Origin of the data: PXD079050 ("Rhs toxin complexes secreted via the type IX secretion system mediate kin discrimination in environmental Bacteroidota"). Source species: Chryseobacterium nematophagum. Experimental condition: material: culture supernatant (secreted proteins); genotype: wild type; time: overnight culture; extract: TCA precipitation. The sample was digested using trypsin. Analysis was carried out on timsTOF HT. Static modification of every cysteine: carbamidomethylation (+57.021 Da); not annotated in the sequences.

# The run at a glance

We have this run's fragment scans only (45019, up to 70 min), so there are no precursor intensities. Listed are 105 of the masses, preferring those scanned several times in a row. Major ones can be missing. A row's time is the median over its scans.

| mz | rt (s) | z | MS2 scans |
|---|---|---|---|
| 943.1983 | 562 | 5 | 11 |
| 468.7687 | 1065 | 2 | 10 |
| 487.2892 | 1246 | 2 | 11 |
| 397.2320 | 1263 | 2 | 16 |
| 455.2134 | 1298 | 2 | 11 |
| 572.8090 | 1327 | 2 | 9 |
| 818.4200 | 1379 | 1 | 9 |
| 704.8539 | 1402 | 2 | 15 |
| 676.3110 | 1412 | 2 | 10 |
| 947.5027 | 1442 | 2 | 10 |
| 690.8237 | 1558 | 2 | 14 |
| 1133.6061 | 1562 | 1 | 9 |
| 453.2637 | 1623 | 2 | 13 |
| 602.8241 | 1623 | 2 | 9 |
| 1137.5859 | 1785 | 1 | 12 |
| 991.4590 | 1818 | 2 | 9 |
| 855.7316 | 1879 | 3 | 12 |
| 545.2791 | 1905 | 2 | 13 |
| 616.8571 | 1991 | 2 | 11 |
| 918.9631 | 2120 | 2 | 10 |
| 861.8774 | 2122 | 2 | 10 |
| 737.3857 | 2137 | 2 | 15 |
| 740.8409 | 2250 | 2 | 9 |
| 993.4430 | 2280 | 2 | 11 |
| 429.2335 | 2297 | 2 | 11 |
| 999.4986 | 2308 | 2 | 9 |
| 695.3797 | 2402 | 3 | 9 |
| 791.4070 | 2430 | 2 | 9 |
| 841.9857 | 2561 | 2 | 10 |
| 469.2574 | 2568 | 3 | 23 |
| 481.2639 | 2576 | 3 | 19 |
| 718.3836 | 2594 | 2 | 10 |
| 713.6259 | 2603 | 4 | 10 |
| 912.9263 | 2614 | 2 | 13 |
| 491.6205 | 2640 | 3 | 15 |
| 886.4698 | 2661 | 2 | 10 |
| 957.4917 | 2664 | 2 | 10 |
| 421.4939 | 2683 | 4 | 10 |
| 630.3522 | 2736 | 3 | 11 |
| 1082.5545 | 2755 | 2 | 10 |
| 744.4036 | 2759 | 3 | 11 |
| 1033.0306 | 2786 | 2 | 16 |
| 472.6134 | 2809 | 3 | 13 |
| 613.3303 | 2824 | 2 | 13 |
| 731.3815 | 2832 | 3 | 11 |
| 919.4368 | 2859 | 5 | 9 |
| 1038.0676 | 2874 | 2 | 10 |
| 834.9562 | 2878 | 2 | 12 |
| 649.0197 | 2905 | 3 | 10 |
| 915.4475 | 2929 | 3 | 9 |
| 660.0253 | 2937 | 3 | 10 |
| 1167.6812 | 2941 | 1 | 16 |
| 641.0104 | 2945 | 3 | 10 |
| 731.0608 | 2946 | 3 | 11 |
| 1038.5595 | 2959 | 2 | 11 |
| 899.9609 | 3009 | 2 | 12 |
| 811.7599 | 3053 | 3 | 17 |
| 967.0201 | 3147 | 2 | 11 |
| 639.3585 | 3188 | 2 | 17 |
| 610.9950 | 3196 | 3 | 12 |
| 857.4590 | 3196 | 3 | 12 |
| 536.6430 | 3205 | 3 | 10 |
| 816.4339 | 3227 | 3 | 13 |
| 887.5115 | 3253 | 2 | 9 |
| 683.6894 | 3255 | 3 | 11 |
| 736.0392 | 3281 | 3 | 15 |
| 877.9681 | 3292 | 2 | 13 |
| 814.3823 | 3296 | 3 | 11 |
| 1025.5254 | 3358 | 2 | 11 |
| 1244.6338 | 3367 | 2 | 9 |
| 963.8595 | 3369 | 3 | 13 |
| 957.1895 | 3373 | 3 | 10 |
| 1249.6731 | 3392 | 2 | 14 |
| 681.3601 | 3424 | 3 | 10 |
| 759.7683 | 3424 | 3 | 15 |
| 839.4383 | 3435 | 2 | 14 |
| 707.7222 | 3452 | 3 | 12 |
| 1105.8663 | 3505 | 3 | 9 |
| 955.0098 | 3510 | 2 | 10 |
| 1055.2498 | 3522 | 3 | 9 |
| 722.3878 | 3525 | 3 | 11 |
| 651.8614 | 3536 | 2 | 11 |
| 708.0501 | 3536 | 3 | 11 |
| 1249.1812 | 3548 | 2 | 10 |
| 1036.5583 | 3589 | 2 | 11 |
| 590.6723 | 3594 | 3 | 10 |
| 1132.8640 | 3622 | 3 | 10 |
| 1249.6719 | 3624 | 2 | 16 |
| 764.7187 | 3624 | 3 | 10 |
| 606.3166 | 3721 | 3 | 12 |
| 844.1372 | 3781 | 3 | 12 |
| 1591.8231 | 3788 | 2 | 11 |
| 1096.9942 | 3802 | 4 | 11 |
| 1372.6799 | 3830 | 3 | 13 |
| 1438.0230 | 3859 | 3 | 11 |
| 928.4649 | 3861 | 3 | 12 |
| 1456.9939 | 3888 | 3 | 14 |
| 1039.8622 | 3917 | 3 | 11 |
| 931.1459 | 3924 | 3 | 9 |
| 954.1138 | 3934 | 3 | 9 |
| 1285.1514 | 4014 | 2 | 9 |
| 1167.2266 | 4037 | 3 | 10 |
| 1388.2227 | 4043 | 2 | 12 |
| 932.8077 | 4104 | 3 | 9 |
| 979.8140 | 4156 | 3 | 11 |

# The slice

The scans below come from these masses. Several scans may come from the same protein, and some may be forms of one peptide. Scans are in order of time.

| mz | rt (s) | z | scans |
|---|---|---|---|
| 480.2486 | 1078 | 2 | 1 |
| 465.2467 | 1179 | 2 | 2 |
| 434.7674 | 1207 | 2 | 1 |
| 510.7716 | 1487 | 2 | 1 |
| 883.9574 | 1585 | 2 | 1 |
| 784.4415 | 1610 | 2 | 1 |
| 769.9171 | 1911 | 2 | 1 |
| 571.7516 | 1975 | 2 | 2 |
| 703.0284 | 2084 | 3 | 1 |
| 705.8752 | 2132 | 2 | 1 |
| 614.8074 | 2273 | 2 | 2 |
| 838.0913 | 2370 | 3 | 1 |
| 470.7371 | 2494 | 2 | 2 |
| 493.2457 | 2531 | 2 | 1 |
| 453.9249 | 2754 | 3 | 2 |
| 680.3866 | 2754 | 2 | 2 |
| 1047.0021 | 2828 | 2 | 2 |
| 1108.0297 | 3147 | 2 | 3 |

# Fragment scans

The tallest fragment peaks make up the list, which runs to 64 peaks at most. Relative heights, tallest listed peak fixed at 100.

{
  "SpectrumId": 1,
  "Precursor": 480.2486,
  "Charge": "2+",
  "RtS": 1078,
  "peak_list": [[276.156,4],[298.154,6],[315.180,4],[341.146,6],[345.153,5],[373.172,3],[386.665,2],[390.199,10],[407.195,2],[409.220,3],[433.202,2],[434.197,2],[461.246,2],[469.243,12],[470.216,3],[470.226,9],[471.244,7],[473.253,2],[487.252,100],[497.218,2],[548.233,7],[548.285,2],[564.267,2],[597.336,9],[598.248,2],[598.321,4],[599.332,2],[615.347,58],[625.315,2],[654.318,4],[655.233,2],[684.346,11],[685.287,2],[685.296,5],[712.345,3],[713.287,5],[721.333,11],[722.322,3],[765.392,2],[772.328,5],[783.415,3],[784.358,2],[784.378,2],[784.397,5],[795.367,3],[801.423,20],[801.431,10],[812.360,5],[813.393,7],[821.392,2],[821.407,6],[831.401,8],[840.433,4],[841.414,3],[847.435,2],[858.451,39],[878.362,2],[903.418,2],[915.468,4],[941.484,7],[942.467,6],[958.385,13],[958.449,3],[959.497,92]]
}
ID: TGWKPNEK, probability 0.99
Assigned peaks: y2+ (276.16), int. WK (315.18), int. PNE (341.15), b3+ (345.15), y3-NH3+ (373.17), y3+ (390.20), b7++ (407.20), y4-H2O+ (469.24), y4-NH3+ (470.23), p-H2O++ (471.24), b4+ (473.25), y4+ (487.25), y5-H2O+ (597.34), y5-NH3+ (598.32), y5+ (615.35), b6+ (684.35), y6-H2O+ (783.42), y6-NH3+ (784.40), b7-H2O+ (795.37), y6+ (801.42), b7+ (813.39), y7-H2O+ (840.43), y7-NH3+ (841.41), y7+ (858.45), p+ (959.50)

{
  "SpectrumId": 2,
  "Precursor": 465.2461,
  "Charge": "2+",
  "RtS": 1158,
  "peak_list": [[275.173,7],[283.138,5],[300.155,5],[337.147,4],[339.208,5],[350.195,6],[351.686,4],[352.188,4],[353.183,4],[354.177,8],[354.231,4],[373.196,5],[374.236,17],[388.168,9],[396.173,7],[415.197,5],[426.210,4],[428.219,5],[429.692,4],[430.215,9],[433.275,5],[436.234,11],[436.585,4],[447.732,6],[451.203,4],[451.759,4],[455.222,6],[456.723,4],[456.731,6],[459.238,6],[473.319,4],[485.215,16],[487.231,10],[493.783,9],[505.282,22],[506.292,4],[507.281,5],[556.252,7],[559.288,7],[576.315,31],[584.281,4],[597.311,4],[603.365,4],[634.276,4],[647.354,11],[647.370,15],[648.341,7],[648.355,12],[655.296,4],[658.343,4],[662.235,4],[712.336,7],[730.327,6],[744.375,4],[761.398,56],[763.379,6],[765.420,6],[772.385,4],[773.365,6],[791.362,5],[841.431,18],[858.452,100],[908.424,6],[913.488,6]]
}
ID: APNAAMVQK, probability 0.99
Assigned peaks: y2+ (275.17), b3+ (283.14), b4-NH3+ (337.15), b4+ (354.18), y3+ (374.24), p-NH3++ (456.73), int. PNAAM (485.22), y4+ (505.28), b6+ (556.25), y5-NH3+ (559.29), y5+ (576.32), y6+ (647.35), y7-NH3+ (744.38), y7+ (761.40), y8-NH3+ (841.43), y8+ (858.45)

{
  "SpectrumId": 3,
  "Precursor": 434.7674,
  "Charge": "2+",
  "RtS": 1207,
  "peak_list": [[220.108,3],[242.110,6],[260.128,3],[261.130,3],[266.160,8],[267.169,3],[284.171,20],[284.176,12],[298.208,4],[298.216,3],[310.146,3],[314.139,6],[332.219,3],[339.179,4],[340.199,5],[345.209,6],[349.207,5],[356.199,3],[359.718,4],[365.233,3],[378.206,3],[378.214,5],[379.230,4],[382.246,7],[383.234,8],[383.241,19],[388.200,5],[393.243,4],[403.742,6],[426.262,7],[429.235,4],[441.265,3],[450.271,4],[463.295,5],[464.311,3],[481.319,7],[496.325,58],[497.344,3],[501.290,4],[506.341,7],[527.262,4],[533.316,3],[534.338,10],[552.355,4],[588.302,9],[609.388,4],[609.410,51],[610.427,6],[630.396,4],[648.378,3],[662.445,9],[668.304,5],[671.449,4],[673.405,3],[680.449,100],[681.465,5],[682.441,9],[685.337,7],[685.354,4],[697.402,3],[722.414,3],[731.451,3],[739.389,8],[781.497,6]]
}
ID: STAILVHK, probability 0.99
Assigned peaks: b3-H2O+ (242.11), b3+ (260.13), y2-H2O+ (266.16), y2+ (284.17), int. AIL (298.22), y6-NH3++ (332.22), y3-H2O+ (365.23), y7-H2O++ (382.25), y3+ (383.24), y4+ (496.33), y5+ (609.41), y6+ (680.45), b7+ (722.41), y7+ (781.50)

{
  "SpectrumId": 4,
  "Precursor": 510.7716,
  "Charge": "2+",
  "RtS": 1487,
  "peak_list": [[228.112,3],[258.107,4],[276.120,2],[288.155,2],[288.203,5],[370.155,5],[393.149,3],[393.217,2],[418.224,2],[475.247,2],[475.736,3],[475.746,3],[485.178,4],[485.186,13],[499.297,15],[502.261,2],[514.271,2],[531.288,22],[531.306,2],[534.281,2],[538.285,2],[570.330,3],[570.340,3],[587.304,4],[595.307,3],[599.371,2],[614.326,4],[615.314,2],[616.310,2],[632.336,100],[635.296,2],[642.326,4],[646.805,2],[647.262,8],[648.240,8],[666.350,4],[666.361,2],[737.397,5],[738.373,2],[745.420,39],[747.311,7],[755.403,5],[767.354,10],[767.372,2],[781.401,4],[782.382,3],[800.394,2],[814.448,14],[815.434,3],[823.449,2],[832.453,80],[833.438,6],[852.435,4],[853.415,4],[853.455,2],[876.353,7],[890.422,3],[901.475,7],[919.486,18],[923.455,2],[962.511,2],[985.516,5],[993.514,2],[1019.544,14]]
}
ID: TSSITNEIR, probability 0.99
Assigned peaks: b3-H2O+ (258.11), b3+ (276.12), int. SSI (288.16), y2+ (288.20), p-NH3++ (502.26), y4+ (531.29), y5-H2O+ (614.33), y5-NH3+ (615.31), y5+ (632.34), y6+ (745.42), y7-H2O+ (814.45), y7-NH3+ (815.43), y7+ (832.45), y8-H2O+ (901.48), y8+ (919.49)

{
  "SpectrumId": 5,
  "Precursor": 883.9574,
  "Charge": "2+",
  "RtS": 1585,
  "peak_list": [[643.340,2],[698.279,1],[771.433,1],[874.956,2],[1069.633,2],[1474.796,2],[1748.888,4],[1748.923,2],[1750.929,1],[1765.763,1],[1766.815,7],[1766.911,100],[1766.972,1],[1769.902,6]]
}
ID: EYNQYLGKKPEIER, probability 0.90
Assigned peaks: y5+ (643.34), b5+ (698.28), y6+ (771.43), p-H2O++ (874.96), y9+ (1069.63), y12+ (1474.80), p+ (1766.91)

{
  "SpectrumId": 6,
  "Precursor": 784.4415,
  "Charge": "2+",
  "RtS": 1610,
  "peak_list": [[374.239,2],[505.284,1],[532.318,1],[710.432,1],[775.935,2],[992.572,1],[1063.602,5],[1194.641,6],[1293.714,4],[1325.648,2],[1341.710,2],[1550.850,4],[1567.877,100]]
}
Against scan 2, this peptide measures about 638.39 Da heavier. Shared peaks include that scan's y3+ and y4+. Moved by the same mass: that scan's b4+ to 992.57 (b10+ here), b6+ to 1194.64 (b12+ here).
ID: LLAANRAPNAAMVQK, probability 0.90
Assigned peaks: y3+ (374.24), y4+ (505.28), b7+ (710.43), p-NH3++ (775.94), b10+ (992.57), b11+ (1063.60), b12+ (1194.64), b13+ (1293.71), y13+ (1341.71), p+ (1567.88)

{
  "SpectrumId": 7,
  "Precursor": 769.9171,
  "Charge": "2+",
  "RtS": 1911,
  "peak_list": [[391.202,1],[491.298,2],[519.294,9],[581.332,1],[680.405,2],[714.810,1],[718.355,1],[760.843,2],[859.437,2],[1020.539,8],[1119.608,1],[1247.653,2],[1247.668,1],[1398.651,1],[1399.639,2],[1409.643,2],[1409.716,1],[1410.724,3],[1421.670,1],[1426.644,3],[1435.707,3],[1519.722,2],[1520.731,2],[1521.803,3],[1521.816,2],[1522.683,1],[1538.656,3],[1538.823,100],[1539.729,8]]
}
ID: KYGAVPQDVYTGLK, probability 0.90
Assigned peaks: a5+ (491.30), b5+ (519.29), y5+ (581.33), y6+ (680.41), b8+ (859.44), y9+ (1020.54), y10+ (1119.61), y12+ (1247.67), y13+ (1410.72), p+ (1538.82)

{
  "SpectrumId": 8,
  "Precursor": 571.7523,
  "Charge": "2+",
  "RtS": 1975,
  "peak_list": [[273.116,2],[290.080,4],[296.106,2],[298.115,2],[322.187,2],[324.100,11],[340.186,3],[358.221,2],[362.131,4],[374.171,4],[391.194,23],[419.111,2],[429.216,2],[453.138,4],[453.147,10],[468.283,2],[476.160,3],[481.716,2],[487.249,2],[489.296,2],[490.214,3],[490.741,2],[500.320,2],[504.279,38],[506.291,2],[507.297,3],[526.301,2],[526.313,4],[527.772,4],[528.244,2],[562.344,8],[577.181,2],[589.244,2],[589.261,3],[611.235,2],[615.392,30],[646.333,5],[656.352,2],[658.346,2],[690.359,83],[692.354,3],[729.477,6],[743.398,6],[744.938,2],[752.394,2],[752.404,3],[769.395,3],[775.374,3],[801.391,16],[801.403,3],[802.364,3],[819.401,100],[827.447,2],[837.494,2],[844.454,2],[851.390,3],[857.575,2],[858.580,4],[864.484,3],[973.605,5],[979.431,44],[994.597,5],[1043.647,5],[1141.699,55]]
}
ID: YCEWLTDR, probability 0.99
Assigned peaks: y2-NH3+ (273.12), int. CE (290.08), a2+ (296.11), b2+ (324.10), y3-NH3+ (374.17), y3+ (391.19), int. EWL (429.22), b3+ (453.15), int. CEW (476.16), y4-NH3+ (487.25), y7++ (490.21), y4+ (504.28), int. CEWL (589.24), y5+ (690.36), y6-H2O+ (801.39), y6-NH3+ (802.36), y6+ (819.40), y7+ (979.43)

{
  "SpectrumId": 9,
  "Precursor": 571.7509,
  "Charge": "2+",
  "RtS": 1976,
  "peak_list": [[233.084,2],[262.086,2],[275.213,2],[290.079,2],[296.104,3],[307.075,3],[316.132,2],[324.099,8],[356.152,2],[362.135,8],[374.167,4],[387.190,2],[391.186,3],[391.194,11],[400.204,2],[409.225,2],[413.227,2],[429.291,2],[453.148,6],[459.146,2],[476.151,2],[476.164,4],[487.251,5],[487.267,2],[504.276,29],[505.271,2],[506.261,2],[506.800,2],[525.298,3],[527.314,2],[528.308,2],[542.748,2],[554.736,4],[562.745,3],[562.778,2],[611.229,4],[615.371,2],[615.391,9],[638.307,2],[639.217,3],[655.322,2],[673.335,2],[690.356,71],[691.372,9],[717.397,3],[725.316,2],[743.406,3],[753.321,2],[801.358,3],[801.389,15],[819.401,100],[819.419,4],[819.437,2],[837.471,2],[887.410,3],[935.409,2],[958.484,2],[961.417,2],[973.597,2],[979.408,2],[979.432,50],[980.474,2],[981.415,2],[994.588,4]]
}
Same precursor as scan 8 and at about the same time. Recurring here: scan 8's b2+, b3+, y3+, y4+, y5+, y6+ and y7+.
ID: YCEWLTDR, probability 0.99
Assigned peaks: int. CE-CO (262.09), int. CE (290.08), a2+ (296.10), int. EW (316.13), b2+ (324.10), y3-NH3+ (374.17), y3+ (391.19), b3+ (453.15), y4-NH3+ (487.25), y4+ (504.28), p-H2O++ (562.75), a4+ (611.23), b4+ (639.22), y5-NH3+ (673.34), y5+ (690.36), y6-H2O+ (801.39), y6+ (819.40), y7-H2O+ (961.42), y7+ (979.43)

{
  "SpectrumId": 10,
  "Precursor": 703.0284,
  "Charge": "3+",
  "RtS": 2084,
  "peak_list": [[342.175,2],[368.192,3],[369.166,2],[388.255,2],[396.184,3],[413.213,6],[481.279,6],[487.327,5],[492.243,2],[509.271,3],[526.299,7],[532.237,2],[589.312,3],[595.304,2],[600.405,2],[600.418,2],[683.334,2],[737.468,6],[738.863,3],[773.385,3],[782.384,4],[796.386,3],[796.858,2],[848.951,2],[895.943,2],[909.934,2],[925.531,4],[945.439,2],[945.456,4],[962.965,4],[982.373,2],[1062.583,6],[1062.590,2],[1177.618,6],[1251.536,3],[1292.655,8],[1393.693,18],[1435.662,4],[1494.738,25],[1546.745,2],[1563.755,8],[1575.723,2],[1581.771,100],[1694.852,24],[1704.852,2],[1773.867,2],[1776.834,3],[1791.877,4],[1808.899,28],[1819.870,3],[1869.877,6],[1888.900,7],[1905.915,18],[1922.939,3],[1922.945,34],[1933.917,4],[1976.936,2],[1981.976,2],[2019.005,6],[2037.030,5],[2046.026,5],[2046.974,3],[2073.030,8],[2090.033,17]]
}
ID: ALNNLSTTDDHGMHIVGLAK, probability 0.99
Assigned peaks: int. LNN (342.18), y4+ (388.26), b4-NH3+ (396.18), b4+ (413.21), y5+ (487.33), b5-NH3+ (509.27), b5+ (526.30), y11++ (589.31), y6+ (600.41), y7+ (737.47), y14-H2O++ (738.86), y15-H2O++ (782.38), y17-H2O++ (895.94), y9+ (925.53), b18++ (945.46), y10+ (1062.59), y11+ (1177.62), y12+ (1292.66), y13+ (1393.69), y14+ (1494.74), y15-H2O+ (1563.76), y15+ (1581.77), y16+ (1694.85), b17+ (1776.83), y17-NH3+ (1791.88), y17+ (1808.90), y18-NH3+ (1905.92), y18+ (1922.94), y19-NH3+ (2019.01)

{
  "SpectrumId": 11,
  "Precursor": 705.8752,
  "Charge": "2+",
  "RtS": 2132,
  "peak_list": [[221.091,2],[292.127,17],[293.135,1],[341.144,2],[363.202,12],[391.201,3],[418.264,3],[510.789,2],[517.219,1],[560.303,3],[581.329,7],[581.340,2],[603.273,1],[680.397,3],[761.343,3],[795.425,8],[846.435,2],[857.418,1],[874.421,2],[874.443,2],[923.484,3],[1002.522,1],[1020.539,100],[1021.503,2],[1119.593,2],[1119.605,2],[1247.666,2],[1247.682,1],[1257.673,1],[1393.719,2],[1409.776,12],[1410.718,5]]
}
Compared with scan 7, the neutral mass is about 128.08 Da lighter. Shared peaks include scan 7's y5+, y6+, y9+, y10+ and y12+. Shifted by that mass: scan 7's b5+ to 391.20 (b4+ here).
ID: YGAVPQDVYTGLK, probability 0.99
Assigned peaks: b2+ (221.09), b3+ (292.13), int. PQD (341.14), a4+ (363.20), b4+ (391.20), y4+ (418.26), y10++ (560.30), y5+ (581.33), y6+ (680.40), y7+ (795.43), y8+ (923.48), y9-H2O+ (1002.52), y9+ (1020.54), y10+ (1119.61), y12+ (1247.67), p+ (1410.72)

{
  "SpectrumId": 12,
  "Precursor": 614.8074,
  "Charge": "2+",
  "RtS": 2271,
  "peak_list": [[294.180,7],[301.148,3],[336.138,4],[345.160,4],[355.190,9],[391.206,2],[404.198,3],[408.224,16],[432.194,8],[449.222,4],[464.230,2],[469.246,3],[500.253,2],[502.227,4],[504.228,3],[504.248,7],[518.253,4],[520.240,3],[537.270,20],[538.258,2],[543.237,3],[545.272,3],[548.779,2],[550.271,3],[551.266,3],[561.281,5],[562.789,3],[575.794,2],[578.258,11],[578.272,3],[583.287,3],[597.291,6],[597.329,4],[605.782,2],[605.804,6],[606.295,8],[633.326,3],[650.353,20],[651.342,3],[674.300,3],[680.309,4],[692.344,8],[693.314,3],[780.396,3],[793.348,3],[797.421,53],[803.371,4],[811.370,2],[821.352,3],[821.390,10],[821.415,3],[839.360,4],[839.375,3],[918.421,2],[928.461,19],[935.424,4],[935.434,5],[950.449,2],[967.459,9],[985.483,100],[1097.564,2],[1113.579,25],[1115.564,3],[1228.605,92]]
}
ID: DKGMFLENFK, probability 0.99
Assigned peaks: y2+ (294.18), b3+ (301.15), int. GMF (336.14), a4+ (404.20), y3+ (408.22), b4+ (432.19), int. GMFL (449.22), int. FLEN (504.25), y4-NH3+ (520.24), y4+ (537.27), y9-NH3++ (548.78), p-H2O++ (605.80), p-NH3++ (606.30), y5-NH3+ (633.33), y5+ (650.35), b6+ (692.34), y6-NH3+ (780.40), y6+ (797.42), b7-H2O+ (803.37), b7+ (821.39), y7+ (928.46), b8+ (935.43), y8-H2O+ (967.46), y8+ (985.48), y9+ (1113.58), p+ (1228.61)

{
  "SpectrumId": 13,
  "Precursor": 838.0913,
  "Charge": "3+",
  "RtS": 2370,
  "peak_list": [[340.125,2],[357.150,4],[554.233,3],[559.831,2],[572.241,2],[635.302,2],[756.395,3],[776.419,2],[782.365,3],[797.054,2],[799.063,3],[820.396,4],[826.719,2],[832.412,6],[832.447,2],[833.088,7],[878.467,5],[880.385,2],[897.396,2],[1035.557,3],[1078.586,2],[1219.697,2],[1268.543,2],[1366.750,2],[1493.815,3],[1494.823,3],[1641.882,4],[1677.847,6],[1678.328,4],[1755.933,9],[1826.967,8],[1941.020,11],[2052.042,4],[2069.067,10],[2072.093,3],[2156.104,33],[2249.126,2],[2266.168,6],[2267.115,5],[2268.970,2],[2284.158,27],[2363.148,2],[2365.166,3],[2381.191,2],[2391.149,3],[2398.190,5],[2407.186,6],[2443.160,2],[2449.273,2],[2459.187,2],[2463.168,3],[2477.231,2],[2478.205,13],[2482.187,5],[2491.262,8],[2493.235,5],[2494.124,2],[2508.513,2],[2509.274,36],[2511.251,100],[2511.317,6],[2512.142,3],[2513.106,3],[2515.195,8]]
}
ID: NNQSQNANFQFTTLKDVGATSVK, probability 0.99
Assigned peaks: b3-NH3+ (340.13), b3+ (357.15), b5-H2O+ (554.23), y11++ (559.83), b5+ (572.24), y8+ (776.42), p-NH3+++ (832.41), y16++ (878.47), y12+ (1219.70), y13+ (1366.75), y14+ (1494.82), y15+ (1641.88), y16+ (1755.93), y17+ (1826.97), y18+ (1941.02), y19-NH3+ (2052.04), y19+ (2069.07), y20+ (2156.10), y21-H2O+ (2266.17), y21-NH3+ (2267.12), y21+ (2284.16), y22-NH3+ (2381.19), y22+ (2398.19)
Looks chimeric with: EIETYHNLLEGGQEDFESSGAGK, charge 3, m/z 837.38; its peaks: y7+ (635.30), y8+ (782.37), y9+ (897.40), y13+ (1268.54)

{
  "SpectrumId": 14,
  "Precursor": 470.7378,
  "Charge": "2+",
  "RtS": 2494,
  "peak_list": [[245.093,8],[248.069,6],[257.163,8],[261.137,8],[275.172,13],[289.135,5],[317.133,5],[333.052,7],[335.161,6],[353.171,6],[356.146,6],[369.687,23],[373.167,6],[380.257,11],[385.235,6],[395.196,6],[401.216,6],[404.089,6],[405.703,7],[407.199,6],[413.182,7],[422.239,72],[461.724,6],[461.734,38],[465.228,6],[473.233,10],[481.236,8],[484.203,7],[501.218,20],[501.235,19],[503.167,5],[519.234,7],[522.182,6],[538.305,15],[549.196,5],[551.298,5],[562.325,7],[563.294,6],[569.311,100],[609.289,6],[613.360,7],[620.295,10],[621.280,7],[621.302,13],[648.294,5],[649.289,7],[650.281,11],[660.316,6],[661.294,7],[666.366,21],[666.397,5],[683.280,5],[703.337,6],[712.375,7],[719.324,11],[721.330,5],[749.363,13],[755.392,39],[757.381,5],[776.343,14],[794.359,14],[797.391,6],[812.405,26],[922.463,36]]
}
ID: QGWFFAGK, probability 0.99
Assigned peaks: y3+ (275.17), y6-NH3++ (369.69), y4+ (422.24), p-H2O++ (461.73), b4-H2O+ (501.22), b4+ (519.23), y5+ (569.31), b5-H2O+ (648.29), b5-NH3+ (649.29), b6-H2O+ (719.32), y6+ (755.39), b7-H2O+ (776.34), b7+ (794.36), y7+ (812.41)

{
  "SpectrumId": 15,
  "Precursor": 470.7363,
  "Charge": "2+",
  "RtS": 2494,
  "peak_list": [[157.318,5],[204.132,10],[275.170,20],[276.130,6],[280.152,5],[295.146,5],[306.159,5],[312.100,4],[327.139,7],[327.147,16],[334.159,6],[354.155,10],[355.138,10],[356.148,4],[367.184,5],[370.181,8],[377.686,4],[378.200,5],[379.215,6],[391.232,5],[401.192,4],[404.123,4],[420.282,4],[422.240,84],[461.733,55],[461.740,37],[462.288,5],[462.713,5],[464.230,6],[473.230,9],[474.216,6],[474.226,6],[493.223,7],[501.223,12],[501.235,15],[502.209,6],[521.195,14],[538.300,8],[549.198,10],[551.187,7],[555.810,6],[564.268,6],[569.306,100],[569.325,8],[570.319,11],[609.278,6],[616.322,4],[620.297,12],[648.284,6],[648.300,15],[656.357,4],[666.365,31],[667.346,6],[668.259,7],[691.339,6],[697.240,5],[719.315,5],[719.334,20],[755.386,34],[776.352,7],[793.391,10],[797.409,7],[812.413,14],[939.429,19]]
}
The same precursor as scan 14 and at about the same time. The peaks in common include scan 14's y3+, y4+, y5+, y6+ and y7+.
ID: QGWFFAGK, probability 0.99
Assigned peaks: y2+ (204.13), y3+ (275.17), int. FF (295.15), b3-H2O+ (354.16), b3-NH3+ (355.14), y6++ (378.20), y4+ (422.24), p-H2O++ (461.73), b4-H2O+ (501.22), b4-NH3+ (502.21), y5+ (569.31), b5-H2O+ (648.30), b6-H2O+ (719.33), y6+ (755.39), b7-H2O+ (776.35), y7+ (812.41)

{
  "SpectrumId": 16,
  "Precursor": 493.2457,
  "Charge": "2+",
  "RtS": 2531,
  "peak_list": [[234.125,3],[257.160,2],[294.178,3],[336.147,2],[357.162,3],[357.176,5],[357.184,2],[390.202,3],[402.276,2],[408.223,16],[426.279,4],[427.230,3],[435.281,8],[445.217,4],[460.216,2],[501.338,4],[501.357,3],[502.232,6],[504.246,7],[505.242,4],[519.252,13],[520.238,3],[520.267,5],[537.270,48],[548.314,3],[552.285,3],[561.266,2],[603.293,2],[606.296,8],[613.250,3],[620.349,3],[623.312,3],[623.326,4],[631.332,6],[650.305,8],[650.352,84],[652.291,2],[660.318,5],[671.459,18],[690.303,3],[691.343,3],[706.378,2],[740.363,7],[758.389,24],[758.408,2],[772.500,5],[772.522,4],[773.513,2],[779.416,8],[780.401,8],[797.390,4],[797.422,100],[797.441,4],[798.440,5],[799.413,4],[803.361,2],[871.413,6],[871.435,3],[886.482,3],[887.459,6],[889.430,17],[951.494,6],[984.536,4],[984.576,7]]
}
Compared with scan 12, this peptide measures about 243.12 Da lighter. Shared peaks include that scan's y2+, y3+, y4+, y5+ and y6+.
ID: GMFLENFK, probability 0.99
Assigned peaks: y2+ (294.18), int. LEN (357.18), y6-H2O++ (390.20), y3+ (408.22), int. FLEN (504.25), y4-H2O+ (519.25), y4-NH3+ (520.24), y4+ (537.27), y5+ (650.35), y6-H2O+ (779.42), y6-NH3+ (780.40), y6+ (797.42)

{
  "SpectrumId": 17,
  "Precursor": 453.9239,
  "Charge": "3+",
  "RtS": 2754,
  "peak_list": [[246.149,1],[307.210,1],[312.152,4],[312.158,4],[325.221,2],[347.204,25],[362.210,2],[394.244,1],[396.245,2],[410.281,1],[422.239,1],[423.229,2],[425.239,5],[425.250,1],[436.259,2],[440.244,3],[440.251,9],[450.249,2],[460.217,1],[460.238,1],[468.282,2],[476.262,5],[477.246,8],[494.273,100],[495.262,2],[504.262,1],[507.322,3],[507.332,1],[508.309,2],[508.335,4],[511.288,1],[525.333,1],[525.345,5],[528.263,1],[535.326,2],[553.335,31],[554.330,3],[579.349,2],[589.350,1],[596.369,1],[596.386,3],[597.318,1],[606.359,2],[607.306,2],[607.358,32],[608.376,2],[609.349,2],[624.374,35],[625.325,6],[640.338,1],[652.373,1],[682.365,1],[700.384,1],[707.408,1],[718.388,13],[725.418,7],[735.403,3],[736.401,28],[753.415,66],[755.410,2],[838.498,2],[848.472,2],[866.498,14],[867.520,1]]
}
ID: KPVDLAEIFTAR, probability 0.99
Assigned peaks: b3-H2O+ (307.21), int. PVD (312.16), b3+ (325.22), y3+ (347.20), int. IFT (362.21), b4-H2O+ (422.24), b4-NH3+ (423.23), b8-NH3++ (425.24), b4+ (440.25), y4-H2O+ (476.26), y4-NH3+ (477.25), y4+ (494.27), b5-H2O+ (535.33), b5+ (553.34), y5-H2O+ (589.35), b6-H2O+ (606.36), y5+ (607.36), b6+ (624.37), int. PVDLAE (625.33), y6-H2O+ (718.39), a7+ (725.42), b7-H2O+ (735.40), y6+ (736.40), b7+ (753.42), b8+ (866.50)

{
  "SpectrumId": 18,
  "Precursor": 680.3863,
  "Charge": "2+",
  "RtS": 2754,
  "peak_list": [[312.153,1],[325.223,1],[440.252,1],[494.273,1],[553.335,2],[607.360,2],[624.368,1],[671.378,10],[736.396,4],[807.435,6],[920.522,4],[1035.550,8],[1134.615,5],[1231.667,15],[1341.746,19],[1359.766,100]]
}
The same neutral mass as scan 17, in a different charge state and at about the same time. Shared peaks include that scan's b3+, b4+, b5+, b6+, y4+, y5+ and y6+.
ID: KPVDLAEIFTAR, probability 0.99
Assigned peaks: int. PVD (312.15), b3+ (325.22), b4+ (440.25), y4+ (494.27), b5+ (553.34), y5+ (607.36), b6+ (624.37), p-H2O++ (671.38), y6+ (736.40), y7+ (807.44), y8+ (920.52), y9+ (1035.55), y10+ (1134.62), y11+ (1231.67), p+ (1359.77)

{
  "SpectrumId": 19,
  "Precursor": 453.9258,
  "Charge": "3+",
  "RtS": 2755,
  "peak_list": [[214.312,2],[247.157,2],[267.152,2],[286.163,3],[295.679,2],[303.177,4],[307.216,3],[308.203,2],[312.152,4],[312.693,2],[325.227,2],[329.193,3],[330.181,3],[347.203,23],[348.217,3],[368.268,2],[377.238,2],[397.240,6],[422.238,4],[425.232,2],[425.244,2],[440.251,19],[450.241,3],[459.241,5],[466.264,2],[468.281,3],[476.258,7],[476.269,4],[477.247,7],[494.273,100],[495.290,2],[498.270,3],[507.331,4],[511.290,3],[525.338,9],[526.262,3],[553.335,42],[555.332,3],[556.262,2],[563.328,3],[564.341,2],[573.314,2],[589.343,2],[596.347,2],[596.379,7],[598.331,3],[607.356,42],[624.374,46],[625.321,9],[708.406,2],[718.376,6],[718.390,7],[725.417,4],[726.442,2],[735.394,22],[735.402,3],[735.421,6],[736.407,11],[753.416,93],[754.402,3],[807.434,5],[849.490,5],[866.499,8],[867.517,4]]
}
The same neutral mass as scan 18, at another charge and at about the same time. Shared peaks include scan 18's b3+, b4+, b5+, b6+, y4+, y5+, y6+ and y7+.
ID: KPVDLAEIFTAR, probability 0.99
Assigned peaks: b3-H2O+ (307.22), b6++ (312.69), b3+ (325.23), y3-H2O+ (329.19), y3-NH3+ (330.18), y3+ (347.20), b4-H2O+ (422.24), b8-NH3++ (425.24), b4+ (440.25), y4-H2O+ (476.26), y4-NH3+ (477.25), y4+ (494.27), a5+ (525.34), b5+ (553.34), y5-H2O+ (589.34), a6+ (596.38), y5+ (607.36), b6+ (624.37), int. PVDLAE (625.32), y6-H2O+ (718.39), a7+ (725.42), b7-H2O+ (735.40), y6+ (736.41), b7+ (753.42), y7+ (807.43), b8+ (866.50)

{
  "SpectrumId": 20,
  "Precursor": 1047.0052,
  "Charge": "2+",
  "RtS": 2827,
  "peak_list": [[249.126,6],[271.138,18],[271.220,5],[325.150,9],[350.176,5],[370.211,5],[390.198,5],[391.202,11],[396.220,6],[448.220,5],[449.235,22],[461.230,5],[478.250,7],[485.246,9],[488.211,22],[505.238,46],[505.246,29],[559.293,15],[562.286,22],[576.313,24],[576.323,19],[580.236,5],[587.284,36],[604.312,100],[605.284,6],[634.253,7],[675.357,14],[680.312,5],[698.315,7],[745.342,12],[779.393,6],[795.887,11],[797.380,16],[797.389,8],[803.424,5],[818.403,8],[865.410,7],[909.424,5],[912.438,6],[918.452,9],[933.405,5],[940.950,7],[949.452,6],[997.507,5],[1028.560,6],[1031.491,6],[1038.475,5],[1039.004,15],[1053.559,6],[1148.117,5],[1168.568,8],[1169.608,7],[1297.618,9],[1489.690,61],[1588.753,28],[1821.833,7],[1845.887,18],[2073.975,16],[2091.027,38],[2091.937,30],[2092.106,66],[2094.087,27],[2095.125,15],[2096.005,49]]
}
ID: NGVAYVPDMDLDQITAENK, probability 0.99
Assigned peaks: b3+ (271.14), b4-NH3+ (325.15), y3+ (390.20), y4+ (461.23), b5-NH3+ (488.21), b5+ (505.24), y5+ (562.29), a6+ (576.31), b6-NH3+ (587.28), b6+ (604.31), y6+ (675.36), y13++ (745.34), y7+ (803.42), y8+ (918.45), p-NH3++ (1038.48), y13+ (1489.69), y14+ (1588.75)

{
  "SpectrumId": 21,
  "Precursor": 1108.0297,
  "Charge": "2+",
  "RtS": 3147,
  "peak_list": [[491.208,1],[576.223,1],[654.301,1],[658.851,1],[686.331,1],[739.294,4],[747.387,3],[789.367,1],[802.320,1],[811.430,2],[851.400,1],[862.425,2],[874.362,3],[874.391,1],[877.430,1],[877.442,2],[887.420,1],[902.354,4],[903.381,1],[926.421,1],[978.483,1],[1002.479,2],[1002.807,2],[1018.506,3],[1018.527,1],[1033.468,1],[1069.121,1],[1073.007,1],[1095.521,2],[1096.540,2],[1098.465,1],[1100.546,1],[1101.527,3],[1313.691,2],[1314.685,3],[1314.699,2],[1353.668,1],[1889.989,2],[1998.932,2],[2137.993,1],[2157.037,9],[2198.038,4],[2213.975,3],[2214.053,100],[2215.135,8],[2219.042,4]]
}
ID: SPEFDYYPVVGVSWTQANR, probability 0.90
Assigned peaks: b5+ (576.22), b6+ (739.29), y7+ (862.43), a7+ (874.36), b7+ (902.35), y9+ (1018.51), b9+ (1098.47), y10-NH3+ (1100.55), y12+ (1313.69), y12+ isotope (1314.69), y12+ isotope (1314.70)

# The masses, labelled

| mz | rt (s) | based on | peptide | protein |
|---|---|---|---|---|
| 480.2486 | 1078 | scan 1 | TGWKPNEK | gldJ |
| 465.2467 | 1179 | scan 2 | APNAAMVQK | gldJ |
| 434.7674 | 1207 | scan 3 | STAILVHK | Aminopeptidase (A0A3M7LC71) |
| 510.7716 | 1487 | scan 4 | TSSITNEIR | gldJ |
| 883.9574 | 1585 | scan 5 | EYNQYLGKKPEIER | gldJ |
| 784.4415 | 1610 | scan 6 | LLAANRAPNAAMVQK | gldJ |
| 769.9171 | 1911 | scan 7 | KYGAVPQDVYTGLK | Aminopeptidase (A0A3M7LC71) |
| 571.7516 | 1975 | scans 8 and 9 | YCEWLTDR | gldJ |
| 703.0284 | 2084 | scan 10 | ALNNLSTTDDHGMHIVGLAK | Aminopeptidase (A0A3M7LC71) |
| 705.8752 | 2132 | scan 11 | YGAVPQDVYTGLK | Aminopeptidase (A0A3M7LC71) |
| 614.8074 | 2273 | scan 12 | DKGMFLENFK | gldJ |
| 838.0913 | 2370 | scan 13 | NNQSQNANFQFTTLKDVGATSVK | Aminopeptidase (A0A3M7LC71) |
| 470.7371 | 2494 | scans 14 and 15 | QGWFFAGK | gldJ |
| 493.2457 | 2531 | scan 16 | GMFLENFK | gldJ |
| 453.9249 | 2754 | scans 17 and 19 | KPVDLAEIFTAR | Aminopeptidase (A0A3M7LC71) |
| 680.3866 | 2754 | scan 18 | KPVDLAEIFTAR | Aminopeptidase (A0A3M7LC71) |
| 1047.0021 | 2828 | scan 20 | NGVAYVPDMDLDQITAENK | Aminopeptidase (A0A3M7LC71) |
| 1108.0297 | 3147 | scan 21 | SPEFDYYPVVGVSWTQANR | gldJ |

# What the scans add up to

- Scans 1, 2, 4, 5, 6, 8, 9, 12, 14, 15, 16 and 21: 10 peptides of Gliding motility lipoprotein GldJ (gldJ, A0A3M7TE84). These scans cover residues 39-54, 157-183, 246-260, 281-294, 302-311 and 476-484 of its 533 residues.
- Scans 3, 7, 10, 11, 13, 17, 18, 19 and 20: 7 peptides of Aminopeptidase (D1632_08475, A0A3M7LC71). These scans cover residues 31-53, 80-91, 125-138, 281-299, 320-339 and 374-381 of its 400 residues.